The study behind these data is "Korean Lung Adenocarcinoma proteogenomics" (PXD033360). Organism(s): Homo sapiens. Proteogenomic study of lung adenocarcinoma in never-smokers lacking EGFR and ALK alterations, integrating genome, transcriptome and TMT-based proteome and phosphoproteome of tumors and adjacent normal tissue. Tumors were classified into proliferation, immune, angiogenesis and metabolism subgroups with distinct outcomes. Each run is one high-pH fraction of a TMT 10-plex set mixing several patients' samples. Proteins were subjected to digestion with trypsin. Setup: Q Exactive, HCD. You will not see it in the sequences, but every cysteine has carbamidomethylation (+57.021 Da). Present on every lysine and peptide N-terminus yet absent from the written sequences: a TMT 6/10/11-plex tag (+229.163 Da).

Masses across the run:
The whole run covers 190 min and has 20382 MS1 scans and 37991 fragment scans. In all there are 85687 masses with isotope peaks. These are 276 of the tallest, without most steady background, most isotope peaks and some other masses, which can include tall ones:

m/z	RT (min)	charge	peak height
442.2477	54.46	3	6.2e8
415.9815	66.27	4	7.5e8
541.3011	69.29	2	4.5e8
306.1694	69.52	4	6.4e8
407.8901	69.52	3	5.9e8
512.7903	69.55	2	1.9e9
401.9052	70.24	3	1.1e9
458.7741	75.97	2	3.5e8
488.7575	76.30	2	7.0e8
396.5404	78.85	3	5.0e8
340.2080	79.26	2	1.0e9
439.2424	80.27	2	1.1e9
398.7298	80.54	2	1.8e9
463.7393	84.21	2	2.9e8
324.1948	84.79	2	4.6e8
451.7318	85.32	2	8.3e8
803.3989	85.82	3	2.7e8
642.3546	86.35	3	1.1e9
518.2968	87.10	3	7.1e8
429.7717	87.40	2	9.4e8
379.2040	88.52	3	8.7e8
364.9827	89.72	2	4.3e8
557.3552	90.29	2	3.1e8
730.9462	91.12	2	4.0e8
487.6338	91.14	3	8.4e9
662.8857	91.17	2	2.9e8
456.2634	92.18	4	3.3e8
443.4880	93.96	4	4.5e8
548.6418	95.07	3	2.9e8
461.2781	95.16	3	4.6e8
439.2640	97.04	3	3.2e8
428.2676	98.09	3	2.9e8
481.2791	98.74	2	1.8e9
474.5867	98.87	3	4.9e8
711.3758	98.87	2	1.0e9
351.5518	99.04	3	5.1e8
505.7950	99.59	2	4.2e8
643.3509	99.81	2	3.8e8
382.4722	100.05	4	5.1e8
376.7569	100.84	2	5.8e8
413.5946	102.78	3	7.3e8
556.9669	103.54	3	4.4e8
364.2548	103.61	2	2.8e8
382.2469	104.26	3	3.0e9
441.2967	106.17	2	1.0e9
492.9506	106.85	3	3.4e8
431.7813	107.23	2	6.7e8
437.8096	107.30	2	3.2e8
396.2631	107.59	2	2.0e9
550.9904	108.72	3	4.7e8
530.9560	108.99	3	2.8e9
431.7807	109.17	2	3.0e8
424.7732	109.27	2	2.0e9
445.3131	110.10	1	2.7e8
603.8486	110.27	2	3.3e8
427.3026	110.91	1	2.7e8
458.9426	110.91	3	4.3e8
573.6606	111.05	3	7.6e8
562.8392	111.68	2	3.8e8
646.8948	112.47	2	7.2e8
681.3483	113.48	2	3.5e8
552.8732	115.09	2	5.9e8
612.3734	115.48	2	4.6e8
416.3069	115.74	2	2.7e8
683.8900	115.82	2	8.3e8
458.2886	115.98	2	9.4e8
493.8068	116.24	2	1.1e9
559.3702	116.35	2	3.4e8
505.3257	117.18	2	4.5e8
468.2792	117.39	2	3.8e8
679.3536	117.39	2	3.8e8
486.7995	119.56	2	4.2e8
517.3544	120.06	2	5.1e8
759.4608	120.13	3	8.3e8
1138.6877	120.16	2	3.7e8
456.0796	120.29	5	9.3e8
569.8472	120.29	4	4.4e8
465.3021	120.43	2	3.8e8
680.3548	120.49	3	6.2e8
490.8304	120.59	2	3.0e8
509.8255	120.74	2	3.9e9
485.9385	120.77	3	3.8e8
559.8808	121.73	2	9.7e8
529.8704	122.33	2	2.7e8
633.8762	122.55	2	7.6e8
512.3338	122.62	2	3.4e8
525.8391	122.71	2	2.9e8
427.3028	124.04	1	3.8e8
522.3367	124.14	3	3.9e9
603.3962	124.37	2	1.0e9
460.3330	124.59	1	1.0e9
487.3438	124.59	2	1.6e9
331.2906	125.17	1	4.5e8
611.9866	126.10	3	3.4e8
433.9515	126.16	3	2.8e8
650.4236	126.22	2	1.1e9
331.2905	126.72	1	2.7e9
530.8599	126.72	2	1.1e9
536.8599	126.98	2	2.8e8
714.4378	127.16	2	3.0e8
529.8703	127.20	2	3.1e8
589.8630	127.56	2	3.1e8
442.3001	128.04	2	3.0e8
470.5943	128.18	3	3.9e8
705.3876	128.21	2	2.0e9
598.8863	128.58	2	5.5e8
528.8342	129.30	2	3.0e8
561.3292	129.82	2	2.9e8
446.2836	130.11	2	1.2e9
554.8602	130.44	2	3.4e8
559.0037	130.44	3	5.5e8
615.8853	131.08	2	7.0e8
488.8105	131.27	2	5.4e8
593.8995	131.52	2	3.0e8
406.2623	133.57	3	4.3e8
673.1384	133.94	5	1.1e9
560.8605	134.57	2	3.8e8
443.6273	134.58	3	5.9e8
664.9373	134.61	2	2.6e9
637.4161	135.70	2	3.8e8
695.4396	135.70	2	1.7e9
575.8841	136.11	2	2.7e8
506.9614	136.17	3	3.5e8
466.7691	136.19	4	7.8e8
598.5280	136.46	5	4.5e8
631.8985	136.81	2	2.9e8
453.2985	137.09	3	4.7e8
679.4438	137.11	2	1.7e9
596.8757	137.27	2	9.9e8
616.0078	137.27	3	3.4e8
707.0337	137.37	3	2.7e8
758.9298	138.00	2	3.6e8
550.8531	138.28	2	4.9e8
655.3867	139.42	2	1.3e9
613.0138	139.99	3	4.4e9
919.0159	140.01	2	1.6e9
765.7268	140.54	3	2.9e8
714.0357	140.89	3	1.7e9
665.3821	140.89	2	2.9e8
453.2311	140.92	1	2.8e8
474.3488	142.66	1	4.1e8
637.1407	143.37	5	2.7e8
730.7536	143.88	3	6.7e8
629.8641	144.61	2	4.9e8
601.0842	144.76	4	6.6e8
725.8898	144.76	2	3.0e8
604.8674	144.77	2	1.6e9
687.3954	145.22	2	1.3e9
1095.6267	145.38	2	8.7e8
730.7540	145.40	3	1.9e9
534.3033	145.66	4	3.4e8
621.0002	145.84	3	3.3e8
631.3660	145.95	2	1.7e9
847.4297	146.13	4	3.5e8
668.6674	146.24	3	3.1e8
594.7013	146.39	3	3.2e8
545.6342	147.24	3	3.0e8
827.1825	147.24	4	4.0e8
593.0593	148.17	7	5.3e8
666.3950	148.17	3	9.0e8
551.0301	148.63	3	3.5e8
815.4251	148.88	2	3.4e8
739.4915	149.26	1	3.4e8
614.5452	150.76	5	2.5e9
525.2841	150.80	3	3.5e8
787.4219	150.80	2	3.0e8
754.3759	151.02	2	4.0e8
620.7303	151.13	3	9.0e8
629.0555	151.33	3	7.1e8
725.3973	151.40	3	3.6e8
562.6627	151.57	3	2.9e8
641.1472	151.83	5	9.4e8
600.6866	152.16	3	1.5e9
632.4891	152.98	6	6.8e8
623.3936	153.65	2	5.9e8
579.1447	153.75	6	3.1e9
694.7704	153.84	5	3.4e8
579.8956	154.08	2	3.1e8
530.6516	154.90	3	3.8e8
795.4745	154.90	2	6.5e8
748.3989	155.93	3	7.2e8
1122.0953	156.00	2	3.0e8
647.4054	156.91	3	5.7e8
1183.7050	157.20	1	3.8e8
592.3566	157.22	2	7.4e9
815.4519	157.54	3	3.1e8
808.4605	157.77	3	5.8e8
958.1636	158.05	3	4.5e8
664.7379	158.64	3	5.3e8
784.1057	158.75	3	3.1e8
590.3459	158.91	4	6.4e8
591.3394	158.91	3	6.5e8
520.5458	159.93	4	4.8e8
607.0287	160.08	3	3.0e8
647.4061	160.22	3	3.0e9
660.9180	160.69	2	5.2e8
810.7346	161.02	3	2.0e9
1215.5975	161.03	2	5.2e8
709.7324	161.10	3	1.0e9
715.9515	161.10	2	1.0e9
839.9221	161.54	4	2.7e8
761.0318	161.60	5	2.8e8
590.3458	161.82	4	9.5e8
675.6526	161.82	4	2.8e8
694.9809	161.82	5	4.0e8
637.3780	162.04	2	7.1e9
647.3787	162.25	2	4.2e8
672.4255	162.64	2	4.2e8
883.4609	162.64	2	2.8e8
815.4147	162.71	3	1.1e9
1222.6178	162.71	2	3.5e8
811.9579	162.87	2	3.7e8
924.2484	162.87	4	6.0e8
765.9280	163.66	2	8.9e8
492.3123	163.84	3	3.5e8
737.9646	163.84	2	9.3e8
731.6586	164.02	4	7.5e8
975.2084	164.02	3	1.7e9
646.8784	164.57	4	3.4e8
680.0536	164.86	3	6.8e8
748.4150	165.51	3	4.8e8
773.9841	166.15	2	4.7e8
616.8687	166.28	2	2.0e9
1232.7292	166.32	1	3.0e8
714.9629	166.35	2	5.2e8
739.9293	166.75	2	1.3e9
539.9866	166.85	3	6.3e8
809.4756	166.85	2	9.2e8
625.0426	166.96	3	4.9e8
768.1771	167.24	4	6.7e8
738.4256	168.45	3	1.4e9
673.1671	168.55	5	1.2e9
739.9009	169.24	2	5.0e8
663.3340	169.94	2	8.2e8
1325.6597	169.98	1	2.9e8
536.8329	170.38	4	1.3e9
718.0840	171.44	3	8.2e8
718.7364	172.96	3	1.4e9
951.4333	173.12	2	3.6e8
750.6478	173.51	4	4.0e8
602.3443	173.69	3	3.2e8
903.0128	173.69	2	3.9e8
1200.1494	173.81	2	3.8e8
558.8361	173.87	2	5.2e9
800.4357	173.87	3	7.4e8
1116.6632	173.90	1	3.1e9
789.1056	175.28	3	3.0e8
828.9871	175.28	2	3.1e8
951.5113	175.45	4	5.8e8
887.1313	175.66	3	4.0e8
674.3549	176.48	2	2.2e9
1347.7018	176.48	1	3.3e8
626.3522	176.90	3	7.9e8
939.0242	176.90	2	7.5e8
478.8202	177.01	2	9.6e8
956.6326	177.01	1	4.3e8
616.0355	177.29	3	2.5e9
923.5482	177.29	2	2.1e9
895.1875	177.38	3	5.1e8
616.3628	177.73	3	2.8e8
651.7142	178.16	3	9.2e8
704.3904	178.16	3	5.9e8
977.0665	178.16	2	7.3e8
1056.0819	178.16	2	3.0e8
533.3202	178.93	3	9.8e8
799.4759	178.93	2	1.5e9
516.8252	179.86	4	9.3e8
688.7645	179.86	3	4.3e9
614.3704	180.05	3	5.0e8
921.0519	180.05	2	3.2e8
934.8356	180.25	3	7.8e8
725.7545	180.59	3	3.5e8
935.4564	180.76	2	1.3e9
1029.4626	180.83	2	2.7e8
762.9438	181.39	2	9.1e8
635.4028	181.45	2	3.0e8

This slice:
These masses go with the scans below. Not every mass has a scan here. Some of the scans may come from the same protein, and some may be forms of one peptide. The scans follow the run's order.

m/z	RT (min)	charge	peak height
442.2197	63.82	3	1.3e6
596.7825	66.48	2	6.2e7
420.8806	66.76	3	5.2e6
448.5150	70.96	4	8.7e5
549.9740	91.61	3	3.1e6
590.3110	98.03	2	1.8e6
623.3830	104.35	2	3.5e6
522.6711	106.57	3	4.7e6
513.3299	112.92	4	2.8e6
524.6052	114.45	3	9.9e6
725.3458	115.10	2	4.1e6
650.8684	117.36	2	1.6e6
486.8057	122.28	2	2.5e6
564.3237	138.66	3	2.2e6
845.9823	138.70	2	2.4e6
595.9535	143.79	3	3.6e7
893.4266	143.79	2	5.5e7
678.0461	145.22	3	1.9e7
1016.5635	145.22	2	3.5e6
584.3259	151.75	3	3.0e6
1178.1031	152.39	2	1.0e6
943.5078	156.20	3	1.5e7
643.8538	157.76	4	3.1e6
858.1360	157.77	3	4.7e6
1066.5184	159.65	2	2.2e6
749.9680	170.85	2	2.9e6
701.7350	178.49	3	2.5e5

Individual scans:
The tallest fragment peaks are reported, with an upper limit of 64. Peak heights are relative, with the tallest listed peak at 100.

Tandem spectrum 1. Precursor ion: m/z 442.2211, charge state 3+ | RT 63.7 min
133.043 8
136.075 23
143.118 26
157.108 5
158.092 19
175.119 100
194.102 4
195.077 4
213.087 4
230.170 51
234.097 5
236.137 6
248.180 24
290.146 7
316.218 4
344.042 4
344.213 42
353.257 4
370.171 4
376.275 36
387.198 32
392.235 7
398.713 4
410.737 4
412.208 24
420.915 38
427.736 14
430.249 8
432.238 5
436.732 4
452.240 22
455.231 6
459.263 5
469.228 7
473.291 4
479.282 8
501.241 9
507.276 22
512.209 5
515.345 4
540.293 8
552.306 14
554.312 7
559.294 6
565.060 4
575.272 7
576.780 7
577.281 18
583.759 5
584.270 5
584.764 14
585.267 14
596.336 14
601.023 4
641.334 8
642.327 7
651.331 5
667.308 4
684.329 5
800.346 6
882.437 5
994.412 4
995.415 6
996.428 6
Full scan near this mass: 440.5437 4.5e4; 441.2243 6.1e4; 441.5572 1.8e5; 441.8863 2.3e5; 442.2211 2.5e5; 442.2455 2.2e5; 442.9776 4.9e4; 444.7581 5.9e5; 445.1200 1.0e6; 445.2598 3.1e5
Interpreted peaks: 175.119 [y1 +R] | 290.146 [y2 +D] | 387.198 [y3 +P] | 194.102 [y3^2+] | 501.241 [y4 +N] | 344.213 [b1 +N] | 507.276 [b2 +Y] | 667.308 [b3 +C] | 412.208 [b4^2+ +R] | 469.228 [b5^2+ +N] | 575.272 [b7^2+ +PD] | 157.108 [y1-H2O] | 158.092 [y1-NH3] | 370.171 [y3-NH3] | 800.346 [y6-NH3] | 316.218 [a1] | 479.282 [a2] | 213.087 [int(PD)] | 133.043 [immonium C(cam)] | 136.075 [immonium Y] | 230.170 [intact tag]
Peptide call: NYCRNPDR at M+1 [near certain, 99%]
Source protein: Plasminogen (PLG, P00747) (or a close relative)

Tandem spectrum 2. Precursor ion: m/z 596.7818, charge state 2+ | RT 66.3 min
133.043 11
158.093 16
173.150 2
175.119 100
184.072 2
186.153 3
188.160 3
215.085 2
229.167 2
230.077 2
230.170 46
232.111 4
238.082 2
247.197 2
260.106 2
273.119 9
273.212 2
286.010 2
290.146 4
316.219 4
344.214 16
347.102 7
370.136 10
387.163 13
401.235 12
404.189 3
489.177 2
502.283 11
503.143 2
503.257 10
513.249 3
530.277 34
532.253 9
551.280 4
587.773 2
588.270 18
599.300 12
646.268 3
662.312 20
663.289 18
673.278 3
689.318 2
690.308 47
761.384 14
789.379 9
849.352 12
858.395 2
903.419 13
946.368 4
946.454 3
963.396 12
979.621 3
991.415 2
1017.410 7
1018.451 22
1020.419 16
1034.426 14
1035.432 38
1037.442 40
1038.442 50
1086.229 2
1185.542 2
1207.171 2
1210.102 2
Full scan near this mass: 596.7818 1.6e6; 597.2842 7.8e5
Interpreted peaks: 175.119 [y1 +R] | 290.146 [y2 +D] | 404.189 [y3 +N] | 503.257 [y4 +V] | 663.289 [y5 +C] | 849.352 [y7 +GE] | 344.214 [b1 +N] | 401.235 [b2 +G] | 530.277 [b3 +E] | 690.308 [b4 +C] | 789.379 [b5 +V] | 903.419 [b6 +N] | 1018.451 [b7 +D] | 158.093 [y1-NH3] | 273.119 [y2-NH3] | 387.163 [y3-NH3] | 646.268 [y5-NH3] | 513.249 [b3-NH3] | 673.278 [b4-NH3] | 316.219 [a1] | 502.283 [a3] | 662.312 [a4] | 761.384 [a5] | 587.773 [parent-H2O^2+] | 588.270 [parent-NH3^2+] | 230.077 [int(ND)] | 232.111 [int(CV-CO)] | 260.106 [int(CV)] | 347.102 [int(GEC)] | 489.177 [int(CVND)] | 133.043 [immonium C(cam)] | 230.170 [intact tag]
Peptide call: NGECVNDR [near certain, 99%]
Source protein: Fibrillin-1 (FBN1, P35555)

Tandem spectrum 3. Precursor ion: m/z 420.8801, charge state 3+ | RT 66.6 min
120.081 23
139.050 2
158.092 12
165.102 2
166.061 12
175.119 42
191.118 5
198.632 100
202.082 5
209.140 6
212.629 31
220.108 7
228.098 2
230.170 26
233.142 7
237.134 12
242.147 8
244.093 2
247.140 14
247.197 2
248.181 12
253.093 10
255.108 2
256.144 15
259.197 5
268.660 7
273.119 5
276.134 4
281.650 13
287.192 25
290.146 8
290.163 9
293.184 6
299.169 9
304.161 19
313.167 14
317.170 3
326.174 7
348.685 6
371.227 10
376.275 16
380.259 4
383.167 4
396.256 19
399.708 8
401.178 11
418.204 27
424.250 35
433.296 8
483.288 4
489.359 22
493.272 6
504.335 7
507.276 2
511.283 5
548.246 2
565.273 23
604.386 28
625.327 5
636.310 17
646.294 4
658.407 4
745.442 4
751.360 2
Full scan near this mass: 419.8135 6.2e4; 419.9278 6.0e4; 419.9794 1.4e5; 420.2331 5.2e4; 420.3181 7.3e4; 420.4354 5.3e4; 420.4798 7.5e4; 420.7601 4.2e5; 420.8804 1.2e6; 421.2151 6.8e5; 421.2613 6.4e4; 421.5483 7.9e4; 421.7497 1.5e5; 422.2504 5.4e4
Interpreted peaks: 175.119 [y1 +R] | 290.146 [y2 +D] | 418.204 [y3 +Q] | 565.273 [y4 +F] | 636.310 [y5 +A] | 287.192 [b1 +G] | 424.250 [b2 +H] | 212.629 [b2^2+] | 511.283 [b3 +S] | 256.144 [b3^2+] | 625.327 [b4 +N] | 313.167 [b4^2+] | 348.685 [b5^2+ +A] | 158.092 [y1-NH3] | 273.119 [y2-NH3] | 401.178 [y3-NH3] | 548.246 [y4-NH3] | 493.272 [b3-H2O] | 247.140 [b3-H2O^2+] | 304.161 [b4-H2O^2+] | 259.197 [a1] | 396.256 [a2] | 483.288 [a3] | 202.082 [int(SN)] | 244.093 [int(QD)] | 276.134 [int(FQ)] | 120.081 [immonium F] | 230.170 [intact tag]
Peptide call: GHSNAFQDR [near certain, 99%]
Source protein: Elongin-A (ELOA, Q14241)

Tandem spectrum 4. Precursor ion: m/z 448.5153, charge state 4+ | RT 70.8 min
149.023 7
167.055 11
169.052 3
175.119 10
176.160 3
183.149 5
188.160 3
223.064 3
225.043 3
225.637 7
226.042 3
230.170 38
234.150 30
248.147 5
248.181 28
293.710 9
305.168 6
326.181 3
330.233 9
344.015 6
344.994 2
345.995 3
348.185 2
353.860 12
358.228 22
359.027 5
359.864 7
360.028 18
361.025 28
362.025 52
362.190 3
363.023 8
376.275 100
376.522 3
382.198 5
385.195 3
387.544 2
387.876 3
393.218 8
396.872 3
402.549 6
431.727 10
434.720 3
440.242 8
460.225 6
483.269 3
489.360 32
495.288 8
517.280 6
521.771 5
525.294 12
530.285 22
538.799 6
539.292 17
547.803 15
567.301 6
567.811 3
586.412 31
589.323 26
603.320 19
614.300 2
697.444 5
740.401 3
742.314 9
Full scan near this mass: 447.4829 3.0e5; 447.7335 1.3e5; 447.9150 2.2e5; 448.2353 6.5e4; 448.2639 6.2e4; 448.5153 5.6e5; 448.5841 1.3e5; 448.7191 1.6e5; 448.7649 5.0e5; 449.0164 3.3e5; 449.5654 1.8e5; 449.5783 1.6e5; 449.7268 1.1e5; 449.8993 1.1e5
Interpreted peaks: 376.275 [y1 +K] | 489.360 [y2 +L] | 586.412 [y3 +P] | 293.710 [y3^2+] | 358.228 [b1 +Q] | 495.288 [b2 +H] | 248.147 [b2^2+] | 305.168 [b3^2+ +N] | 362.190 [b4^2+ +N] | 440.242 [b5^2+ +R] | 326.181 [b6^3+ +P] | 539.292 [b7^2+ +T] | 359.864 [b7^3+] | 603.320 [b8^2+ +Q] | 402.549 [b8^3+] | 697.444 [y4-NH3] | 431.727 [b5-NH3^2+] | 530.285 [b7-H2O^2+] | 330.233 [a1] | 385.195 [int(NNR)] | 483.269 [int(RPTQ)] | 230.170 [intact tag]
Peptide call: QHNNRPTQPLK [near certain, 99%]
Source protein: Carbonic anhydrase 1 (CA1, P00915)

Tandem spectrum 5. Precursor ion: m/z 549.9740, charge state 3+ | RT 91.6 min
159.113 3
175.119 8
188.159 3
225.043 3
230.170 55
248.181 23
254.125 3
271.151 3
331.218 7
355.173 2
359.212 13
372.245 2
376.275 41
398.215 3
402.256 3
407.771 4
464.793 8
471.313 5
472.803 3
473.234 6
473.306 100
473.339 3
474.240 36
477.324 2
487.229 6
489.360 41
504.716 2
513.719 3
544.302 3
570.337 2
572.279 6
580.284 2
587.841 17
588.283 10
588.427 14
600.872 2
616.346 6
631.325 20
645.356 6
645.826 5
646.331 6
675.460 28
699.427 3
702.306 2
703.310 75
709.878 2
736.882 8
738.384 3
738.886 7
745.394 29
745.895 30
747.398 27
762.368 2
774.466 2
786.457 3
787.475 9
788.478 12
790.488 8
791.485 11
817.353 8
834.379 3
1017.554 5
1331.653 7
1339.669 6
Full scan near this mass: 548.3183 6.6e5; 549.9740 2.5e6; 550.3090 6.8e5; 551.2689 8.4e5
Interpreted peaks: 376.275 [y1 +K] | 489.360 [y2 +L] | 588.427 [y3 +V] | 675.460 [y4 +S] | 473.306 [y6^2+ +NR] | 587.841 [y8^2+ +ND] | 645.356 [y9^2+ +D] | 359.212 [b1 +E] | 474.240 [b2 +D] | 588.283 [b3 +N] | 703.310 [b4 +D] | 817.353 [b5 +N] | 487.229 [b6^2+ +R] | 580.284 [b8^2+ +SV] | 407.771 [y5-NH3^2+] | 464.793 [y6-NH3^2+] | 331.218 [a1] | 544.302 [parent-NH3^3+] | 271.151 [int(NR)] | 230.170 [intact tag]
Peptide call: EDNDNRSVLK [near certain, 99%]
Source protein: Carbonic anhydrase 1 (CA1, P00915)

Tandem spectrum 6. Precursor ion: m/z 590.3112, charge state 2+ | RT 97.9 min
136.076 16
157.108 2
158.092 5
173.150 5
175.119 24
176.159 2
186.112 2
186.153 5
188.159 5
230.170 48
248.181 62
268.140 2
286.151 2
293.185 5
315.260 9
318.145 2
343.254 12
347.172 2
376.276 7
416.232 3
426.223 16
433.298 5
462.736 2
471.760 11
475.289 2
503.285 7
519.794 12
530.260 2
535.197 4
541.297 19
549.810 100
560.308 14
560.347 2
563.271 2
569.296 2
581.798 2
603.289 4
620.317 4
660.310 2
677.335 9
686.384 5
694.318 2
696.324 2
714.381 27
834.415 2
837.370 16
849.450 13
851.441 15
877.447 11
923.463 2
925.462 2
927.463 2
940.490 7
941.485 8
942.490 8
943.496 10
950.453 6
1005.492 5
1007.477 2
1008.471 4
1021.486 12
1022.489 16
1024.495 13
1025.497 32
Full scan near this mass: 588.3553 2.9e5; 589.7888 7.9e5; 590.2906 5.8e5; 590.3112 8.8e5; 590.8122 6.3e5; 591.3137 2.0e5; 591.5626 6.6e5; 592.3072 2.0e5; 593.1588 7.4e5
Interpreted peaks: 175.119 [y1 +R] | 620.317 [y5] | 677.335 [y6 +G] | 837.370 [y7 +C] | 343.254 [b1 +I] | 503.285 [b2 +C] | 560.308 [b3 +G] | 714.381 [b5 +PG] | 877.447 [b6 +Y] | 1005.492 [b7 +Q] | 157.108 [y1-H2O] | 158.092 [y1-NH3] | 286.151 [y2-NH3] | 603.289 [y5-NH3] | 660.310 [y6-NH3] | 315.260 [a1] | 475.289 [a2] | 686.384 [a5] | 849.450 [a6] | 581.798 [parent-NH3^2+] | 318.145 [int(PGY)] | 136.076 [immonium Y] | 230.170 [intact tag]
Peptide call: ICGPGYQR [near certain, 99%]
Source protein: Fibrillin-1 (FBN1, P35555)

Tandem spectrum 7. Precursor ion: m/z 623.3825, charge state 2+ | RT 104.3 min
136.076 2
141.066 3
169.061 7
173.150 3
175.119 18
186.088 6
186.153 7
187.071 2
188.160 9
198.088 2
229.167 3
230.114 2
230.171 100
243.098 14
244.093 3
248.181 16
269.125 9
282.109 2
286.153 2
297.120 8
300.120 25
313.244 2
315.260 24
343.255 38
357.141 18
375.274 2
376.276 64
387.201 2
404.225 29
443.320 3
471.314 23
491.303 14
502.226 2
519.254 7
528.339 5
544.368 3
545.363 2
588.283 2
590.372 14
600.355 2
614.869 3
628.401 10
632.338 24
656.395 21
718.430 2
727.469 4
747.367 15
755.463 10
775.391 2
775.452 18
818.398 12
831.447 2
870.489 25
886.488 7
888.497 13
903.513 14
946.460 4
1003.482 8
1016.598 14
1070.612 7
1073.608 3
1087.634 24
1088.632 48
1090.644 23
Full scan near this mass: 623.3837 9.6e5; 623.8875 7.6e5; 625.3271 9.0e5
Interpreted peaks: 376.276 [y1 +K] | 491.303 [y2 +D] | 590.372 [y3 +V] | 718.430 [y4 +Q] | 775.452 [y5 +G] | 903.513 [y6 +Q] | 343.255 [b1 +L] | 471.314 [b2 +Q] | 528.339 [b3 +G] | 656.395 [b4 +Q] | 755.463 [b5 +V] | 870.489 [b6 +D] | 886.488 [y6-NH3] | 315.260 [a1] | 443.320 [a2] | 628.401 [a4] | 727.469 [a5] | 614.869 [parent-NH3^2+] | 230.171 [intact tag]
Peptide call: LQGQVDK [near certain, 99%]
Source protein: Spectrin beta chain, erythrocytic (SPTB, P11277)

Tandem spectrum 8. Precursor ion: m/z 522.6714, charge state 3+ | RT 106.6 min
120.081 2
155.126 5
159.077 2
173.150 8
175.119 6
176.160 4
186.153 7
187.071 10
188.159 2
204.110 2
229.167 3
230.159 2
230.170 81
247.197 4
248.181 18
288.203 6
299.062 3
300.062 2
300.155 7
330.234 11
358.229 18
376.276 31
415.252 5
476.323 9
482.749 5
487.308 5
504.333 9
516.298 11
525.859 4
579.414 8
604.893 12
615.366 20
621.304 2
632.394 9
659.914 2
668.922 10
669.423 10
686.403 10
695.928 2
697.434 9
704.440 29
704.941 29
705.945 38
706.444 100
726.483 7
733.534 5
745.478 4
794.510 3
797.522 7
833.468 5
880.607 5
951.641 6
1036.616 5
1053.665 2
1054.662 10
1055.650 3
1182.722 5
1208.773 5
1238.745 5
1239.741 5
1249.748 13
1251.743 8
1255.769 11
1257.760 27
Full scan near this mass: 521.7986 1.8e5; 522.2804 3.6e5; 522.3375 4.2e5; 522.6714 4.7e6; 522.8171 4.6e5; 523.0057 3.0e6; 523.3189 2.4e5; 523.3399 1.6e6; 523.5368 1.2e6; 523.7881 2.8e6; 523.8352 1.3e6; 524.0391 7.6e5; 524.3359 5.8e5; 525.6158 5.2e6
Interpreted peaks: 376.276 [y1 +K] | 733.534 [y2 +K] | 880.607 [y3 +F] | 951.641 [y4 +A] | 476.323 [y4^2+] | 525.859 [y5^2+ +V] | 1208.773 [y7 +GT] | 604.893 [y7^2+] | 358.229 [b1 +Q] | 415.252 [b2 +G] | 516.298 [b3 +T] | 615.366 [b4 +V] | 686.403 [b5 +A] | 833.468 [b6 +F] | 330.234 [a1] | 120.081 [immonium F] | 230.170 [intact tag]
Peptide call: QGTVAFKK [near certain, 99%]
Source protein: Fibrillin-1 (FBN1, P35555)

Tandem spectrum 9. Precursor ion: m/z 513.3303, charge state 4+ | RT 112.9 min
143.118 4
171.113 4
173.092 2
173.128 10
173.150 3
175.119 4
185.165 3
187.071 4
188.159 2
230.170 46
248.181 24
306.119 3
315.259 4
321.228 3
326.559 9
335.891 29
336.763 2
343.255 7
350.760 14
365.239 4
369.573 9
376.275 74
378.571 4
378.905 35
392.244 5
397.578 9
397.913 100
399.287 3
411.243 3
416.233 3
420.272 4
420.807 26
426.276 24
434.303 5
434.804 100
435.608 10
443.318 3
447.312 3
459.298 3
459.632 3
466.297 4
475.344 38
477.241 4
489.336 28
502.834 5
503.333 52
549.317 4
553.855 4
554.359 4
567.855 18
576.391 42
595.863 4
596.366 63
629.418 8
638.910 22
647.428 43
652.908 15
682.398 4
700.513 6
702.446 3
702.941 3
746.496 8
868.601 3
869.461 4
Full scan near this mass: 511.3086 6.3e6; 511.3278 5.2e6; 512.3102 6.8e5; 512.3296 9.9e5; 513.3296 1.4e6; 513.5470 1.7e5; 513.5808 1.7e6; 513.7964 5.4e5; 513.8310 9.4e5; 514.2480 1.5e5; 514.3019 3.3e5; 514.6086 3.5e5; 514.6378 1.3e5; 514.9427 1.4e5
Interpreted peaks: 376.275 [y1 +K] | 475.344 [y2 +V] | 576.391 [y3 +T] | 647.428 [y4 +A] | 746.496 [y5 +V] | 343.255 [b1 +L] | 700.513 [b2 +K] | 350.760 [b2^2+] | 399.287 [b3^2+ +P] | 868.601 [b4 +A] | 434.804 [b4^2+] | 503.333 [b5^2+ +H] | 335.891 [b5^3+] | 567.855 [b6^2+ +E] | 378.905 [b6^3+] | 596.366 [b7^2+ +G] | 397.913 [b7^3+] | 652.908 [b8^2+ +L] | 435.608 [b8^3+] | 702.446 [b9^2+ +V] | 629.418 [y4-H2O] | 365.239 [y5-NH3^2+] | 315.259 [a1] | 143.118 [int(GL-CO)] | 171.113 [int(GL)] | 173.092 [int(AT)] | 187.071 [int(EG)] | 230.170 [intact tag] | 702.941 [b9^2+ isotope]
Peptide call: LKPAHEGLVATVK [near certain, 99%]
Source protein: Nuclear receptor corepressor 2 (NCOR2, Q9Y618)

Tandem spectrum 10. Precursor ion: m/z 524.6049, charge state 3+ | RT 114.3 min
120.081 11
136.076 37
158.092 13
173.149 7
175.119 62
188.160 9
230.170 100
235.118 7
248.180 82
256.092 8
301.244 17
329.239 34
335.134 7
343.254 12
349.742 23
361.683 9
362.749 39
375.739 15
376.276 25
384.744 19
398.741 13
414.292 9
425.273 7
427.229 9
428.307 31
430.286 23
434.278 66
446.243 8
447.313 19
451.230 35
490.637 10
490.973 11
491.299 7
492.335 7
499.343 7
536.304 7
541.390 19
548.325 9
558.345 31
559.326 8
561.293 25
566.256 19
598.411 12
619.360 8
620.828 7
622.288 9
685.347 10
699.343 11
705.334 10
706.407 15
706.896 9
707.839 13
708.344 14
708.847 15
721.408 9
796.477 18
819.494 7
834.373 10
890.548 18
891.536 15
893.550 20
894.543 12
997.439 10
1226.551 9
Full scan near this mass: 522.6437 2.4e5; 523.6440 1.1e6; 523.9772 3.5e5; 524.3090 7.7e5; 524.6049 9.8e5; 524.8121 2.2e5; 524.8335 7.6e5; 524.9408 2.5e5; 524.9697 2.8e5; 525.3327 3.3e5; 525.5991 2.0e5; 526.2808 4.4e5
Interpreted peaks: 175.119 [y1 +R] | 451.230 [y3 +FE] | 566.256 [y4 +D] | 361.683 [y5^2+ +R] | 622.288 [y9^2+] | 329.239 [b1 +V] | 430.286 [b2 +T] | 558.345 [b3 +Q] | 721.408 [b4 +Y] | 561.293 [b7^2+ +ERD] | 699.343 [b9^2+ +FE] | 158.092 [y1-NH3] | 705.334 [y5-NH3] | 834.373 [y6-NH3] | 997.439 [y7-NH3] | 1226.551 [y9-NH3] | 301.244 [a1] | 120.081 [immonium F] | 136.076 [immonium Y] | 230.170 [intact tag]
Peptide call: VTQYERDFER [near certain, 99%]
Source protein: Sorting nexin-1 (SNX1, Q13596)

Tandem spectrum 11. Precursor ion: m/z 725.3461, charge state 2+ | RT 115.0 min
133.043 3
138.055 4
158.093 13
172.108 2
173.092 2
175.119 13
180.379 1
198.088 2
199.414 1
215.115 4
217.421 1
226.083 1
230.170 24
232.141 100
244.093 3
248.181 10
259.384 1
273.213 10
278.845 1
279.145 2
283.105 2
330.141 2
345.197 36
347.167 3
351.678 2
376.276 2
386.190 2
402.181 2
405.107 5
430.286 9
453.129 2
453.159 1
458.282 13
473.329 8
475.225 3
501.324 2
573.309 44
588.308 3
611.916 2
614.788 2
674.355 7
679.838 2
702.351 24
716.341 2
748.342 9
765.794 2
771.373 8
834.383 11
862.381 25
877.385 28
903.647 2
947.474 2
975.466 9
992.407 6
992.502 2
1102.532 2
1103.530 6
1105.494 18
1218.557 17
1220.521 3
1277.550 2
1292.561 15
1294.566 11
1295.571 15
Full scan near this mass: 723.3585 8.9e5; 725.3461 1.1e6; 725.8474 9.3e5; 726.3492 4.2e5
Interpreted peaks: 175.119 [y1 +R] | 232.141 [y2 +G] | 347.167 [y3 +N[Deamidated]] | 475.225 [y4 +Q] | 588.308 [y5 +L] | 748.342 [y6 +C] | 877.385 [y7 +E] | 992.407 [y8 +D] | 1105.494 [y9 +I] | 345.197 [b1 +D] | 458.282 [b2 +I] | 573.309 [b3 +D] | 702.351 [b4 +E] | 862.381 [b5 +C] | 975.466 [b6 +L] | 1103.530 [b7 +Q] | 1218.557 [b8 +N[Deamidated]] | 158.093 [y1-NH3] | 215.115 [y2-NH3] | 330.141 [y3-NH3] | 430.286 [a2] | 674.355 [a4] | 834.383 [a5] | 947.474 [a6] | 716.341 [parent-H2O^2+] | 244.093 [int(QN[Deamidated])] | 402.181 [int(CLQ)] | 405.107 [int(DEC)] | 133.043 [immonium C(cam)] | 230.170 [intact tag]
Peptide call: DIDECLQN[Deamidated]GR [near certain, 99%]
Source protein: Fibrillin-1 (FBN1, P35555)

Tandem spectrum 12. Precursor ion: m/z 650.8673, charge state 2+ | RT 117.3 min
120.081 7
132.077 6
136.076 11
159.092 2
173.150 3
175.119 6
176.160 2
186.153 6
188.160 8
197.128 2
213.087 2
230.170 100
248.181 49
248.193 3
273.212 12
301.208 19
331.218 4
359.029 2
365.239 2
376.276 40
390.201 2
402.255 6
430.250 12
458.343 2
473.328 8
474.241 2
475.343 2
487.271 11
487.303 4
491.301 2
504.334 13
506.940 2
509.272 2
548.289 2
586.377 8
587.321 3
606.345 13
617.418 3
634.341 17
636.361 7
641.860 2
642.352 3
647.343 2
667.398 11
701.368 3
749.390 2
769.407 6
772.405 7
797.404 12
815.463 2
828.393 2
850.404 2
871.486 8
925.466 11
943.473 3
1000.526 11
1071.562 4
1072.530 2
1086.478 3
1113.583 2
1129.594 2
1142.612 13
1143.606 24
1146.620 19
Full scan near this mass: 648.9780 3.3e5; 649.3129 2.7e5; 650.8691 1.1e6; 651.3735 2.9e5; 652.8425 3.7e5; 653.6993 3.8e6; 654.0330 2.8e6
Interpreted peaks: 376.276 [y1 +K] | 504.334 [y2 +Q] | 667.398 [y3 +Y] | 871.486 [y5 +GF] | 1000.526 [y6 +E] | 301.208 [b1 +A] | 430.250 [b2 +E] | 487.271 [b3 +G] | 634.341 [b4 +F] | 797.404 [b5 +Y] | 925.466 [b6 +Q] | 487.303 [y2-NH3] | 273.212 [a1] | 402.255 [a2] | 606.345 [a4] | 769.407 [a5] | 641.860 [parent-H2O^2+] | 642.352 [parent-NH3^2+] | 120.081 [immonium F] | 136.076 [immonium Y] | 230.170 [intact tag]
Peptide call: AEGFYQK [near certain, 99%]
Source protein: Microtubule-associated protein 1A (MAP1A, P78559)

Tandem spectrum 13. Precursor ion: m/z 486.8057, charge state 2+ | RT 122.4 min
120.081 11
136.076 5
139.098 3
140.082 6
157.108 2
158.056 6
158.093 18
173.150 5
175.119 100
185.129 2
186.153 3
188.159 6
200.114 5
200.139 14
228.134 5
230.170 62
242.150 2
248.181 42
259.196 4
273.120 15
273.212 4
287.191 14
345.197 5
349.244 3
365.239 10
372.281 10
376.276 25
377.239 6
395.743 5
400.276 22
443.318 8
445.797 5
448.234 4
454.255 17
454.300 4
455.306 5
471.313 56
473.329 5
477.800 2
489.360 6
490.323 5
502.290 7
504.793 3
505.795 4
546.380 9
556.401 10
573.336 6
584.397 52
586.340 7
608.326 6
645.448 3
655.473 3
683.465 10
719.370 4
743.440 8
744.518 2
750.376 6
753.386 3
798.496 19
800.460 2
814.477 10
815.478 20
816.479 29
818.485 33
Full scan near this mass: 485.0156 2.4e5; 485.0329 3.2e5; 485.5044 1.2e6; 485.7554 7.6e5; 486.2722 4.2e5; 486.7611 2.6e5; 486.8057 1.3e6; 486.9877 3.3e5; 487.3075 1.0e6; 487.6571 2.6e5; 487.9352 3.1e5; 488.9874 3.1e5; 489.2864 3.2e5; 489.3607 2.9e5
Interpreted peaks: 175.119 [y1 +R] | 573.336 [y5] | 287.191 [b1 +G] | 400.276 [b2 +L] | 471.313 [b3 +A] | 584.397 [b4 +L] | 683.465 [b5 +V] | 798.496 [b6 +D] | 157.108 [y1-H2O] | 158.093 [y1-NH3] | 273.120 [y2-NH3] | 259.196 [a1] | 372.281 [a2] | 443.318 [a3] | 556.401 [a4] | 655.473 [a5] | 477.800 [parent-H2O^2+] | 185.129 [int(LA)] | 230.170 [intact tag]
Peptide call: GLALVDR [near certain, 98%]
Source protein: Sister chromatid cohesion protein DCC1 (DSCC1, Q9BVC3)

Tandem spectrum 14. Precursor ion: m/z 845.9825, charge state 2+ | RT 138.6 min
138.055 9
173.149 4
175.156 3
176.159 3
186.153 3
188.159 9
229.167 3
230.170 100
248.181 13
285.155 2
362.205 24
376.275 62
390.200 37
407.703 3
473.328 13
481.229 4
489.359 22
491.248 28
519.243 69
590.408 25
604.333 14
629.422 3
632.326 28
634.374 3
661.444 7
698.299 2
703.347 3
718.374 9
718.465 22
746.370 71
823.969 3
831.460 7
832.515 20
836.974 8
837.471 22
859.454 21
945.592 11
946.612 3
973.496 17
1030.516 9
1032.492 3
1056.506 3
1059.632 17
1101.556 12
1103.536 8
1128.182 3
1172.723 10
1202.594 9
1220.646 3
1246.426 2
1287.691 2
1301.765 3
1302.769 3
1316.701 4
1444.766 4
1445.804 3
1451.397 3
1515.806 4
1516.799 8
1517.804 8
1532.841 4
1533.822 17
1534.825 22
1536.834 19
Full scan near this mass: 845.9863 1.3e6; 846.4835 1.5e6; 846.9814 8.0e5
Interpreted peaks: 376.275 [y1 +K] | 489.359 [y2 +L] | 590.408 [y3 +T] | 661.444 [y4 +A] | 718.465 [y5 +G] | 832.515 [y6 +N] | 945.592 [y7 +I] | 1059.632 [y8 +N] | 1172.723 [y9 +I] | 1301.765 [y10 +E] | 390.200 [b1 +C] | 519.243 [b2 +E] | 632.326 [b3 +I] | 746.370 [b4 +N] | 859.454 [b5 +I] | 973.496 [b6 +N] | 1030.516 [b7 +G] | 1101.556 [b8 +A] | 1202.594 [b9 +T] | 362.205 [a1] | 491.248 [a2] | 604.333 [a3] | 718.374 [a4] | 831.460 [a5] | 836.974 [parent-H2O^2+] | 837.471 [parent-NH3^2+] | 285.155 [int(ING)] | 230.170 [intact tag] | 1302.769 [y10 isotope]
Peptide call: CEININGATLK [near certain, 99%]
Source protein: Fibrillin-1 (FBN1, P35555)

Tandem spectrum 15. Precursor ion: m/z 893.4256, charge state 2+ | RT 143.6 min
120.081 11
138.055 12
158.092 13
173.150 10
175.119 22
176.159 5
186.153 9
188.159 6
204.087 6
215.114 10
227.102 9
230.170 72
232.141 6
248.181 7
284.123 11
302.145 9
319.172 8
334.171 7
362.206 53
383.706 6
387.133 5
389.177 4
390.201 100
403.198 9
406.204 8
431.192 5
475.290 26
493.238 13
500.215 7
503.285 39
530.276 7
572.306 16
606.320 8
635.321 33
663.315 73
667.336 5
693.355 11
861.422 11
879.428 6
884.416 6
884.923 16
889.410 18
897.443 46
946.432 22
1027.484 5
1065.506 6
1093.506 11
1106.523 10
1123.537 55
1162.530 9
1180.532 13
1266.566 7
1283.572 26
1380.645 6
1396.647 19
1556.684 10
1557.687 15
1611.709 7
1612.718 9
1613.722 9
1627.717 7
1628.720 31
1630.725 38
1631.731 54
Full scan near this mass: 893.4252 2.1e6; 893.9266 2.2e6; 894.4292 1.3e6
Interpreted peaks: 175.119 [y1 +R] | 232.141 [y2 +G] | 319.172 [y3 +S] | 406.204 [y4 +S] | 493.238 [y5 +S] | 606.320 [y6 +L] | 693.355 [y7 +S] | 897.443 [y9 +GF] | 1123.537 [y11 +PE] | 1283.572 [y12 +C] | 1396.647 [y13 +L] | 390.201 [b1 +C] | 503.285 [b2 +L] | 663.315 [b3 +C] | 889.410 [b5 +PE] | 946.432 [b6 +G] | 1093.506 [b7 +F] | 1180.532 [b8 +S] | 1380.645 [b10 +LS] | 158.092 [y1-NH3] | 215.114 [y2-NH3] | 302.145 [y3-NH3] | 389.177 [y4-NH3] | 879.428 [y9-H2O] | 1162.530 [b8-H2O] | 362.206 [a1] | 475.290 [a2] | 635.321 [a3] | 1065.506 [a7] | 884.416 [parent-H2O^2+] | 227.102 [int(PE)] | 284.123 [int(PEG)] | 387.133 [int(CPE)] | 431.192 [int(PEGF)] | 500.215 [int(LCPE)] | 120.081 [immonium F] | 230.170 [intact tag]
Peptide call: CLCPEGFSLSSSGR [near certain, 99%]
Source protein: Fibrillin-1 (FBN1, P35555)

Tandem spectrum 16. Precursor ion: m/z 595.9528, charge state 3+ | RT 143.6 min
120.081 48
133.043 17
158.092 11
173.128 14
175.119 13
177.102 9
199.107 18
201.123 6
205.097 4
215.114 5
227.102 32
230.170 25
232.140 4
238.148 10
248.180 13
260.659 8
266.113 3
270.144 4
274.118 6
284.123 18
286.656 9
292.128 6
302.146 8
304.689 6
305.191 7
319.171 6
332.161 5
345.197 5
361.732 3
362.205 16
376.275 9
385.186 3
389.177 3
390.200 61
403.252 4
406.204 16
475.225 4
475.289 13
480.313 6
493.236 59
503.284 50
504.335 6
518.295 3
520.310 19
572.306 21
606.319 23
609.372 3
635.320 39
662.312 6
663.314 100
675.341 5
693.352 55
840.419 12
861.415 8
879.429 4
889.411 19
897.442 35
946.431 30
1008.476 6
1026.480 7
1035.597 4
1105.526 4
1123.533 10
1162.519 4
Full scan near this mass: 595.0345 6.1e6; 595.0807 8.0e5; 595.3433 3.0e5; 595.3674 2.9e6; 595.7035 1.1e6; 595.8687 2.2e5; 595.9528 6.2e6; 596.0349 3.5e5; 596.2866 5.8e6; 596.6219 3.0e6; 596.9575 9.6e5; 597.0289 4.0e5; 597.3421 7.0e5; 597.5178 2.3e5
Same neutral mass as scan 15, at another charge and at about the same time. Shared peaks include that scan's y2, y3, y4, y5, y6, y7, y9 and y11.
Interpreted peaks: 175.119 [y1 +R] | 232.140 [y2 +G] | 319.171 [y3 +S] | 406.204 [y4 +S] | 493.236 [y5 +S] | 606.319 [y6 +L] | 693.352 [y7 +S] | 840.419 [y8 +F] | 897.442 [y9 +G] | 1026.480 [y10 +E] | 1123.533 [y11 +P] | 390.200 [b1 +C] | 503.284 [b2 +L] | 663.314 [b3 +C] | 889.411 [b5 +PE] | 946.431 [b6 +G] | 158.092 [y1-NH3] | 215.114 [y2-NH3] | 302.146 [y3-NH3] | 389.177 [y4-NH3] | 475.225 [y5-H2O] | 675.341 [y7-H2O] | 879.429 [y9-H2O] | 1008.476 [y10-H2O] | 1105.526 [y11-H2O] | 1162.519 [b8-H2O] | 362.205 [a1] | 475.289 [a2] | 635.320 [a3] | 861.415 [a5] | 173.128 [int(SL-CO)] | 177.102 [int(GF-CO)] | 199.107 [int(PE-CO)] | 201.123 [int(SL)] | 205.097 [int(GF)] | 227.102 [int(PE)] | 266.113 [int(PEG-H2O)] | 274.118 [int(GFS-H2O)] | 284.123 [int(PEG)] | 292.128 [int(GFS)] | 120.081 [immonium F] | 133.043 [immonium C(cam)] | 230.170 [intact tag]
Peptide call: CLCPEGFSLSSSGR [near certain, 99%]
Source protein: Fibrillin-1 (FBN1, P35555)

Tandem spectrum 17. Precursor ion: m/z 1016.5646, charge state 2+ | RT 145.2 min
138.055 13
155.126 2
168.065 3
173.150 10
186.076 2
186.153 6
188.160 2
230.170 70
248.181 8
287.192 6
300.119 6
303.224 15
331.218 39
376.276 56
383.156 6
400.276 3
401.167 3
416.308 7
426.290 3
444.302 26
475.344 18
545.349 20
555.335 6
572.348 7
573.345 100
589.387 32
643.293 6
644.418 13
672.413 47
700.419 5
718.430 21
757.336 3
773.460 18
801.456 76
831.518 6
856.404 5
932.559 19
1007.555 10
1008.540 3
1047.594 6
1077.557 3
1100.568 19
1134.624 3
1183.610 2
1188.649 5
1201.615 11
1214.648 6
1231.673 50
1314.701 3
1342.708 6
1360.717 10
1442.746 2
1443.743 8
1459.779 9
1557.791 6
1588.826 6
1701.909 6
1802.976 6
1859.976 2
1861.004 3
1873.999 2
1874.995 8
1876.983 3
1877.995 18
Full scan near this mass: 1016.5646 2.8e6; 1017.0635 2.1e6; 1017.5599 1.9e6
Interpreted peaks: 376.276 [y1 +K] | 475.344 [y2 +V] | 589.387 [y3 +N] | 718.430 [y4 +E] | 831.518 [y5 +I] | 932.559 [y6 +T] | 1047.594 [y7 +D] | 1134.624 [y8 +S] | 1231.673 [y9 +P] | 1360.717 [y10 +E] | 1459.779 [y11 +V] | 1588.826 [y12 +E] | 1701.909 [y13 +L] | 331.218 [b1 +T] | 444.302 [b2 +L] | 573.345 [b3 +E] | 672.413 [b4 +V] | 801.456 [b5 +E] | 1100.568 [b8 +PSD] | 1201.615 [b9 +T] | 1314.701 [b10 +I] | 1443.743 [b11 +E] | 1557.791 [b12 +N] | 700.419 [y4-H2O] | 1214.648 [y9-NH3] | 1342.708 [y10-H2O] | 1442.746 [y11-NH3] | 426.290 [b2-H2O] | 555.335 [b3-H2O] | 1183.610 [b9-H2O] | 303.224 [a1] | 416.308 [a2] | 545.349 [a3] | 644.418 [a4] | 773.460 [a5] | 1007.555 [parent-H2O^2+] | 300.119 [int(PSD)] | 401.167 [int(PSDT)] | 643.293 [int(PSDTIE)] | 230.170 [intact tag]
Peptide call: TLEVEPSDTIENVK [near certain, 99%]
Source protein: Ubiquitin-ribosomal protein eL40 fusion protein (UBA52, P62987) (or a close relative)

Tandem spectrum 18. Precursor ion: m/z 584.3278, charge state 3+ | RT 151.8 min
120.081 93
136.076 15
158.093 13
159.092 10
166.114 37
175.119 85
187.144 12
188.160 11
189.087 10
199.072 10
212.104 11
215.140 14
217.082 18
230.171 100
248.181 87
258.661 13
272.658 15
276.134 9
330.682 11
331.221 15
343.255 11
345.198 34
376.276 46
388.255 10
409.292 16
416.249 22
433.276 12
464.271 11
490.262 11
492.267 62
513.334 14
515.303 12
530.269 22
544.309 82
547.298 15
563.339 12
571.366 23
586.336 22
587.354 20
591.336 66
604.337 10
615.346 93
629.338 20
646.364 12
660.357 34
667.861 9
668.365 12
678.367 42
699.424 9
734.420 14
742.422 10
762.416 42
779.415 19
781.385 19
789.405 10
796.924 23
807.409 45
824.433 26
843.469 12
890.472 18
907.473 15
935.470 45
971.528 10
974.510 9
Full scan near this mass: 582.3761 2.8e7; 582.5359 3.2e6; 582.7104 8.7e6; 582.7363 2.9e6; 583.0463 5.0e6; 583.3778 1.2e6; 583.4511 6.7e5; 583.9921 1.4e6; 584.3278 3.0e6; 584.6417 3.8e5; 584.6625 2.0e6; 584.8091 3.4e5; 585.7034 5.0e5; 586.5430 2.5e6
Interpreted peaks: 175.119 [y1 +R] | 331.221 [y2 +R] | 166.114 [y2^2+] | 547.298 [y4 +SE] | 646.364 [y5 +V] | 667.861 [y11^2+] | 416.249 [b1 +W] | 544.309 [b2 +Q] | 615.346 [b3 +A] | 762.416 [b4 +F] | 890.472 [b5 +Q] | 158.093 [y1-NH3] | 530.269 [y4-NH3] | 629.338 [y5-NH3] | 742.422 [y6-NH3] | 843.469 [y7-NH3] | 971.528 [y8-NH3] | 388.255 [a1] | 587.354 [a3] | 734.420 [a4] | 187.144 [int(TL-CO)] | 189.087 [int(SE-CO)] | 199.072 [int(SE-H2O)] | 215.140 [int(TL)] | 217.082 [int(SE)] | 276.134 [int(FQ)] | 120.081 [immonium F] | 159.092 [immonium W] | 230.171 [intact tag] | 668.365 [y11^2+ isotope]
Peptide call: WQAFQTLVSERR at M+1 [near certain, 99%]
Source protein: Spectrin beta chain, erythrocytic (SPTB, P11277)

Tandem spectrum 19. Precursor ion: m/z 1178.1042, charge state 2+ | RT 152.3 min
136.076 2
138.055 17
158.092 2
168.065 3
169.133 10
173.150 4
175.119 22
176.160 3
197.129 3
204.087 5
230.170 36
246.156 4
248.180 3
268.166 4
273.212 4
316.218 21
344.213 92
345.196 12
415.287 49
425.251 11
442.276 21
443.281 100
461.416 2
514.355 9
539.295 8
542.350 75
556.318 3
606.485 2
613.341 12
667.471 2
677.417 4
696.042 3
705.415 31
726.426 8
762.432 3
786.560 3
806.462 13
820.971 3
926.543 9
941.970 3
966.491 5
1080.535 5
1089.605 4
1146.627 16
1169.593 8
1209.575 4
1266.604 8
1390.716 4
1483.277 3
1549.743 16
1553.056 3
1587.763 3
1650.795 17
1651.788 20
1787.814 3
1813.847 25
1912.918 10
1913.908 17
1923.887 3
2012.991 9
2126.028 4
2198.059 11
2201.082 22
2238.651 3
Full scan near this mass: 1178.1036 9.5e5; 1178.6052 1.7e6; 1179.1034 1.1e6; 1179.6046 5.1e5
Interpreted peaks: 175.119 [y1 +R] | 246.156 [y2 +A] | 442.276 [y4 +PV] | 556.318 [y5 +N] | 613.341 [y6 +G] | 726.426 [y7 +I] | 926.543 [y9 +SL] | 1089.605 [y10 +Y] | 1146.627 [y11 +G] | 1549.743 [y14 +CNE] | 1650.795 [y15 +T] | 1813.847 [y16 +Y] | 1912.918 [y17 +V] | 344.213 [b1 +N] | 443.281 [b2 +V] | 542.350 [b3 +V] | 705.415 [b4 +Y] | 806.462 [b5 +T] | 966.491 [b6 +C] | 1080.535 [b7 +N] | 1209.575 [b8 +E] | 1266.604 [b9 +G] | 158.092 [y1-NH3] | 425.251 [y4-NH3] | 539.295 [y5-NH3] | 316.218 [a1] | 415.287 [a2] | 514.355 [a3] | 677.417 [a4] | 1169.593 [parent-NH3^2+] | 169.133 [int(PV-CO)] | 197.129 [int(PV)] | 268.166 [int(PVA)] | 136.076 [immonium Y] | 230.170 [intact tag] | 1651.788 [y15 isotope] | 1913.908 [y17 isotope]
Peptide call: NVVYTCNEGYSLIGNPVAR [near certain, 99%]
Source protein: Complement component C7 (C7, P10643)

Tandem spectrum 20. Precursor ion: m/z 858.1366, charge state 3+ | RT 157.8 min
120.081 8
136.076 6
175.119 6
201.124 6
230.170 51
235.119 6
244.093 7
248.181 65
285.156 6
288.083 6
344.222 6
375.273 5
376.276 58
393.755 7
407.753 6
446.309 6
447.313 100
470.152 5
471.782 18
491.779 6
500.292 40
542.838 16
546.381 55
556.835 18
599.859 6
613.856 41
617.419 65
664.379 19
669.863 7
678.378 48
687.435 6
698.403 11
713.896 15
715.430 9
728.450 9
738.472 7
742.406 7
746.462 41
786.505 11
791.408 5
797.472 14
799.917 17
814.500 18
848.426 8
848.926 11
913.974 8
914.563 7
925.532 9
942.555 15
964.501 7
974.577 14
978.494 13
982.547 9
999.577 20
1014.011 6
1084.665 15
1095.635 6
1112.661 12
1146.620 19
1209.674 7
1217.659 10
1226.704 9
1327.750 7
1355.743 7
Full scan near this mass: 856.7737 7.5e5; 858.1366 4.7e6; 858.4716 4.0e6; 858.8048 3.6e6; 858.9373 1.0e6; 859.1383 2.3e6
Interpreted peaks: 376.276 [y1 +K] | 447.313 [y2 +A] | 546.381 [y3 +V] | 617.419 [y4 +A] | 746.462 [y5 +E] | 974.577 [y7 +DL] | 1146.620 [y9 +GD] | 1217.659 [y10 +A] | 715.430 [b4] | 814.500 [b5 +V] | 407.753 [b5^2+] | 942.555 [b6 +Q] | 471.782 [b6^2+] | 999.577 [b7 +G] | 500.292 [b7^2+] | 1112.661 [b8 +L] | 556.835 [b8^2+] | 1226.704 [b9 +N] | 613.856 [b9^2+] | 1355.743 [b10 +E] | 678.378 [b10^2+] | 713.896 [b11^2+ +A] | 742.406 [b12^2+ +G] | 799.917 [b13^2+ +D] | 913.974 [b15^2+ +DL] | 978.494 [b16^2+ +E] | 1014.011 [b17^2+ +A] | 728.450 [y5-H2O] | 698.403 [b4-NH3] | 797.472 [b5-NH3] | 925.532 [b6-NH3] | 982.547 [b7-NH3] | 491.779 [b7-NH3^2+] | 1095.635 [b8-NH3] | 1209.674 [b9-NH3] | 669.863 [b10-NH3^2+] | 791.408 [b13-NH3^2+] | 848.426 [b14-H2O^2+] | 848.926 [b14-NH3^2+] | 687.435 [a4] | 786.505 [a5] | 914.563 [a6] | 1084.665 [a8] | 1327.750 [a10] | 244.093 [int(NE)] | 285.156 [int(VQG)] | 288.083 [int(GDD)] | 230.170 [intact tag]
Peptide call: RDTLVQGLNEAGDDLEAVAK [near certain, 99%]
Source protein: eIF5-mimic protein 1 (BZW2, Q9Y6E2)

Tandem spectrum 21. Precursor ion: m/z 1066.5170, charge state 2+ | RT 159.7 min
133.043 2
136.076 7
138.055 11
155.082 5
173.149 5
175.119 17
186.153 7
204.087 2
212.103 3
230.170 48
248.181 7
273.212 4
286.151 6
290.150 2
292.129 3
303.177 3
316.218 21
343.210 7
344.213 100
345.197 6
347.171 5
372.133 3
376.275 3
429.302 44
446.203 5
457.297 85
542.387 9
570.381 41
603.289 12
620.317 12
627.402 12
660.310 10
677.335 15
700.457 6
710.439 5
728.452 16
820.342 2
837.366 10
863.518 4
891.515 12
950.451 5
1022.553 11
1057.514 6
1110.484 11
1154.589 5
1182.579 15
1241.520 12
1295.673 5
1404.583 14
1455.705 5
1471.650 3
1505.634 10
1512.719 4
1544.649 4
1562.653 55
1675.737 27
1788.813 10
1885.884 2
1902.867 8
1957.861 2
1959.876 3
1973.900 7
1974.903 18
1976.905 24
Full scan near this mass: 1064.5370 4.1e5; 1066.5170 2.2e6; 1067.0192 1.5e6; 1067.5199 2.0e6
Compared with scan 6, the neutral mass is about 952.41 Da heavier. Shared peaks include that scan's y1, y5, y6 and y7. Moved by the same mass: that scan's b1 to 1295.673 (b9 here), b2 to 1455.705 (b10 here), b3 to 1512.719 (b11 here).
Interpreted peaks: 175.119 [y1 +R] | 303.177 [y2 +Q] | 620.317 [y5 +PGY] | 677.335 [y6 +G] | 837.366 [y7 +C] | 950.451 [y8 +I] | 1110.484 [y9 +C] | 1241.520 [y10 +M] | 1404.583 [y11 +Y] | 1505.634 [y12 +T] | 1562.653 [y13 +G] | 1675.737 [y14 +I] | 1788.813 [y15 +L] | 344.213 [b1 +N] | 457.297 [b2 +L] | 570.381 [b3 +I] | 627.402 [b4 +G] | 728.452 [b5 +T] | 891.515 [b6 +Y] | 1022.553 [b7 +M] | 1182.579 [b8 +C] | 1295.673 [b9 +I] | 1455.705 [b10 +C] | 1512.719 [b11 +G] | 286.151 [y2-NH3] | 603.289 [y5-NH3] | 660.310 [y6-NH3] | 820.342 [y7-NH3] | 1544.649 [y13-H2O] | 710.439 [b5-H2O] | 316.218 [a1] | 429.302 [a2] | 542.387 [a3] | 700.457 [a5] | 863.518 [a6] | 1154.589 [a8] | 1057.514 [parent-H2O^2+] | 155.082 [int(GP)] | 212.103 [int(GPG)] | 292.129 [int(YQ)] | 372.133 [int(CGPG)] | 446.203 [int(PGYQ)] | 133.043 [immonium C(cam)] | 136.076 [immonium Y] | 230.170 [intact tag]
Peptide call: NLIGTYMCICGPGYQR [near certain, 99%]
Source protein: Fibrillin-1 (FBN1, P35555)

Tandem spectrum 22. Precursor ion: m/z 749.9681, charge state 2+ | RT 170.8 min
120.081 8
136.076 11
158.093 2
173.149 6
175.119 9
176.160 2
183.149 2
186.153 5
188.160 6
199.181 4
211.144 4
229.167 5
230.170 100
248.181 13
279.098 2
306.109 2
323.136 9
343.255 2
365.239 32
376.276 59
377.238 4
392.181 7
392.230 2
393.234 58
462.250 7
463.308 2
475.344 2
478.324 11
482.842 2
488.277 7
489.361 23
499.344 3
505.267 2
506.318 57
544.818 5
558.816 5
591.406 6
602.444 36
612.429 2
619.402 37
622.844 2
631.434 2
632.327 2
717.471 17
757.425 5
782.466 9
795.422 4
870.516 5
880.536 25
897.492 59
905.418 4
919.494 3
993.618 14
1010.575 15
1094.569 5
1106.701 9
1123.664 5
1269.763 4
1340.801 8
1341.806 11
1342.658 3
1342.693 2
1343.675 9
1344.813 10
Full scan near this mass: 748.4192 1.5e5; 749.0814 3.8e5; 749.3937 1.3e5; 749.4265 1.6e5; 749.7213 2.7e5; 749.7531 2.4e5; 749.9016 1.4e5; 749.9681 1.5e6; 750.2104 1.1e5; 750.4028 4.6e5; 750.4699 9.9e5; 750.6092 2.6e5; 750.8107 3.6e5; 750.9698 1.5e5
Interpreted peaks: 376.276 [y1 +K] | 489.361 [y2 +I] | 602.444 [y3 +I] | 717.471 [y4 +D] | 880.536 [y5 +Y] | 993.618 [y6 +I] | 1106.701 [y7 +L] | 393.234 [b1 +Y] | 506.318 [b2 +L] | 619.402 [b3 +I] | 782.466 [b4 +Y] | 897.492 [b5 +D] | 1010.575 [b6 +I] | 1123.664 [b7 +I] | 365.239 [a1] | 478.324 [a2] | 591.406 [a3] | 279.098 [int(YD)] | 392.181 [int(IYD)] | 505.267 [int(LIYD)] | 136.076 [immonium Y] | 230.170 [intact tag]
Peptide call: YLIYDIIK [near certain, 99%]
Source protein: mRNA-capping enzyme (RNGTT, O60942)

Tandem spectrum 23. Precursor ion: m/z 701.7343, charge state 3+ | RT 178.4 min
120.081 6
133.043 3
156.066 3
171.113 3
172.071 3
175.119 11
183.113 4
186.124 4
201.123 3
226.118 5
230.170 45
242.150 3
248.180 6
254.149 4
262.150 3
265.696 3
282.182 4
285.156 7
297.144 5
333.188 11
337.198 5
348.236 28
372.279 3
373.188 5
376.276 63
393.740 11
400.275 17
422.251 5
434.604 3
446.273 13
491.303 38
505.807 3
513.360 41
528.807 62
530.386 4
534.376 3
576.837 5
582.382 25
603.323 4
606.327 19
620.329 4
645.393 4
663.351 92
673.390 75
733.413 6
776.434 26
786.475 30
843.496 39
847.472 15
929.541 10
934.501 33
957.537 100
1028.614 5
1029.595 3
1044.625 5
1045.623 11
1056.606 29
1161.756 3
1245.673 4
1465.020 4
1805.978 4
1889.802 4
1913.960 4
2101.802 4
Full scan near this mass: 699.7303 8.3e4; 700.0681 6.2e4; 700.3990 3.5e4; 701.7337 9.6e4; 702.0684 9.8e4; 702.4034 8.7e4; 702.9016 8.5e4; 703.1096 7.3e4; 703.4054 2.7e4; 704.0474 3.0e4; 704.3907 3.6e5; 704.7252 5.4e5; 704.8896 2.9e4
Interpreted peaks: 376.276 [y1 +K] | 491.303 [y2 +D] | 606.327 [y3 +D] | 663.351 [y4 +G] | 776.434 [y5 +L] | 847.472 [y6 +A] | 934.501 [y7 +S] | 400.275 [b2 +GL] | 513.360 [b3 +L] | 673.390 [b4 +C] | 786.475 [b5 +L] | 843.496 [b6 +G] | 957.537 [b7 +N] | 1056.606 [b8 +V] | 372.279 [a2] | 645.393 [a4] | 929.541 [a7] | 1028.614 [a8] | 171.113 [int(LG)] | 172.071 [int(GN)] | 183.113 [int(IS-H2O)] | 201.123 [int(IS)] | 242.150 [int(ALG)] | 285.156 [int(LGN)] | 133.043 [immonium C(cam)] | 230.170 [intact tag]
Peptide call: GLLCLGNVISALGDDK [near certain, 99%]
Source protein: Chromosome-associated kinesin KIF4A (KIF4A, O95239) (or a close relative)

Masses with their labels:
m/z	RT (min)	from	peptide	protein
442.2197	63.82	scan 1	NYCRNPDR at M+1	PLG (or a close relative)
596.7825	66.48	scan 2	NGECVNDR	FBN1
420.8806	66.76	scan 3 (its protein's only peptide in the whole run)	GHSNAFQDR	ELOA (rests on one peptide)
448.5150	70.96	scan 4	QHNNRPTQPLK	CA1
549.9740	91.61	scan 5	EDNDNRSVLK	CA1
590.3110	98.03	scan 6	ICGPGYQR	FBN1
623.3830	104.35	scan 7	LQGQVDK	SPTB
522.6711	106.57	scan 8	QGTVAFKK	FBN1
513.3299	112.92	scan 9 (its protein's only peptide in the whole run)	LKPAHEGLVATVK	NCOR2 (rests on one peptide)
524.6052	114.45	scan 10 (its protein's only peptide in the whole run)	VTQYERDFER	SNX1 (rests on one peptide)
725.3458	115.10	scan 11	DIDECLQN[Deamidated]GR	FBN1
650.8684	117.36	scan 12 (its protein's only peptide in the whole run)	AEGFYQK	MAP1A (rests on one peptide)
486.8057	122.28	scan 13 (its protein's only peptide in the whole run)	GLALVDR	DSCC1 (rests on one peptide)
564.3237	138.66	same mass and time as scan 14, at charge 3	CEININGATLK	FBN1
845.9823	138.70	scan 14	CEININGATLK	FBN1
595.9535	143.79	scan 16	CLCPEGFSLSSSGR	FBN1
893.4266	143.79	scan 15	CLCPEGFSLSSSGR	FBN1
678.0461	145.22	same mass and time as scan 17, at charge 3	TLEVEPSDTIENVK	UBA52 (or a close relative)
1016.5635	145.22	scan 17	TLEVEPSDTIENVK	UBA52 (or a close relative)
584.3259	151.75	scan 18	WQAFQTLVSERR at M+1	SPTB
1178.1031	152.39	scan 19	NVVYTCNEGYSLIGNPVAR	C7
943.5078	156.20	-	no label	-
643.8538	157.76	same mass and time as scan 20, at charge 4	RDTLVQGLNEAGDDLEAVAK	BZW2
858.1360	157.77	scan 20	RDTLVQGLNEAGDDLEAVAK	BZW2
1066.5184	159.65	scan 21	NLIGTYMCICGPGYQR	FBN1
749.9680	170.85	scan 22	YLIYDIIK	RNGTT
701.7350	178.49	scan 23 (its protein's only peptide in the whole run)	GLLCLGNVISALGDDK	KIF4A (or a close relative) (rests on one peptide)

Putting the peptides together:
- Scans 2, 6, 8, 11, 14, 15, 16 and 21: 7 peptides of Fibrillin-1 (FBN1, P35555). These scans cover residues 530-539, 862-872, 2038-2051, 2267-2282, 2381-2388 and 2415-2422 of its 2871 residues.
- Scans 4 and 5: 2 peptides of Carbonic anhydrase 1 (CA1, P00915). These scans cover residues 72-81 and 243-253 of its 261 residues.
- Scans 7 and 18: 2 peptides of Spectrin beta chain, erythrocytic (SPTB, P11277). These scans cover residues 936-947 and 1664-1670 of its 2137 residues.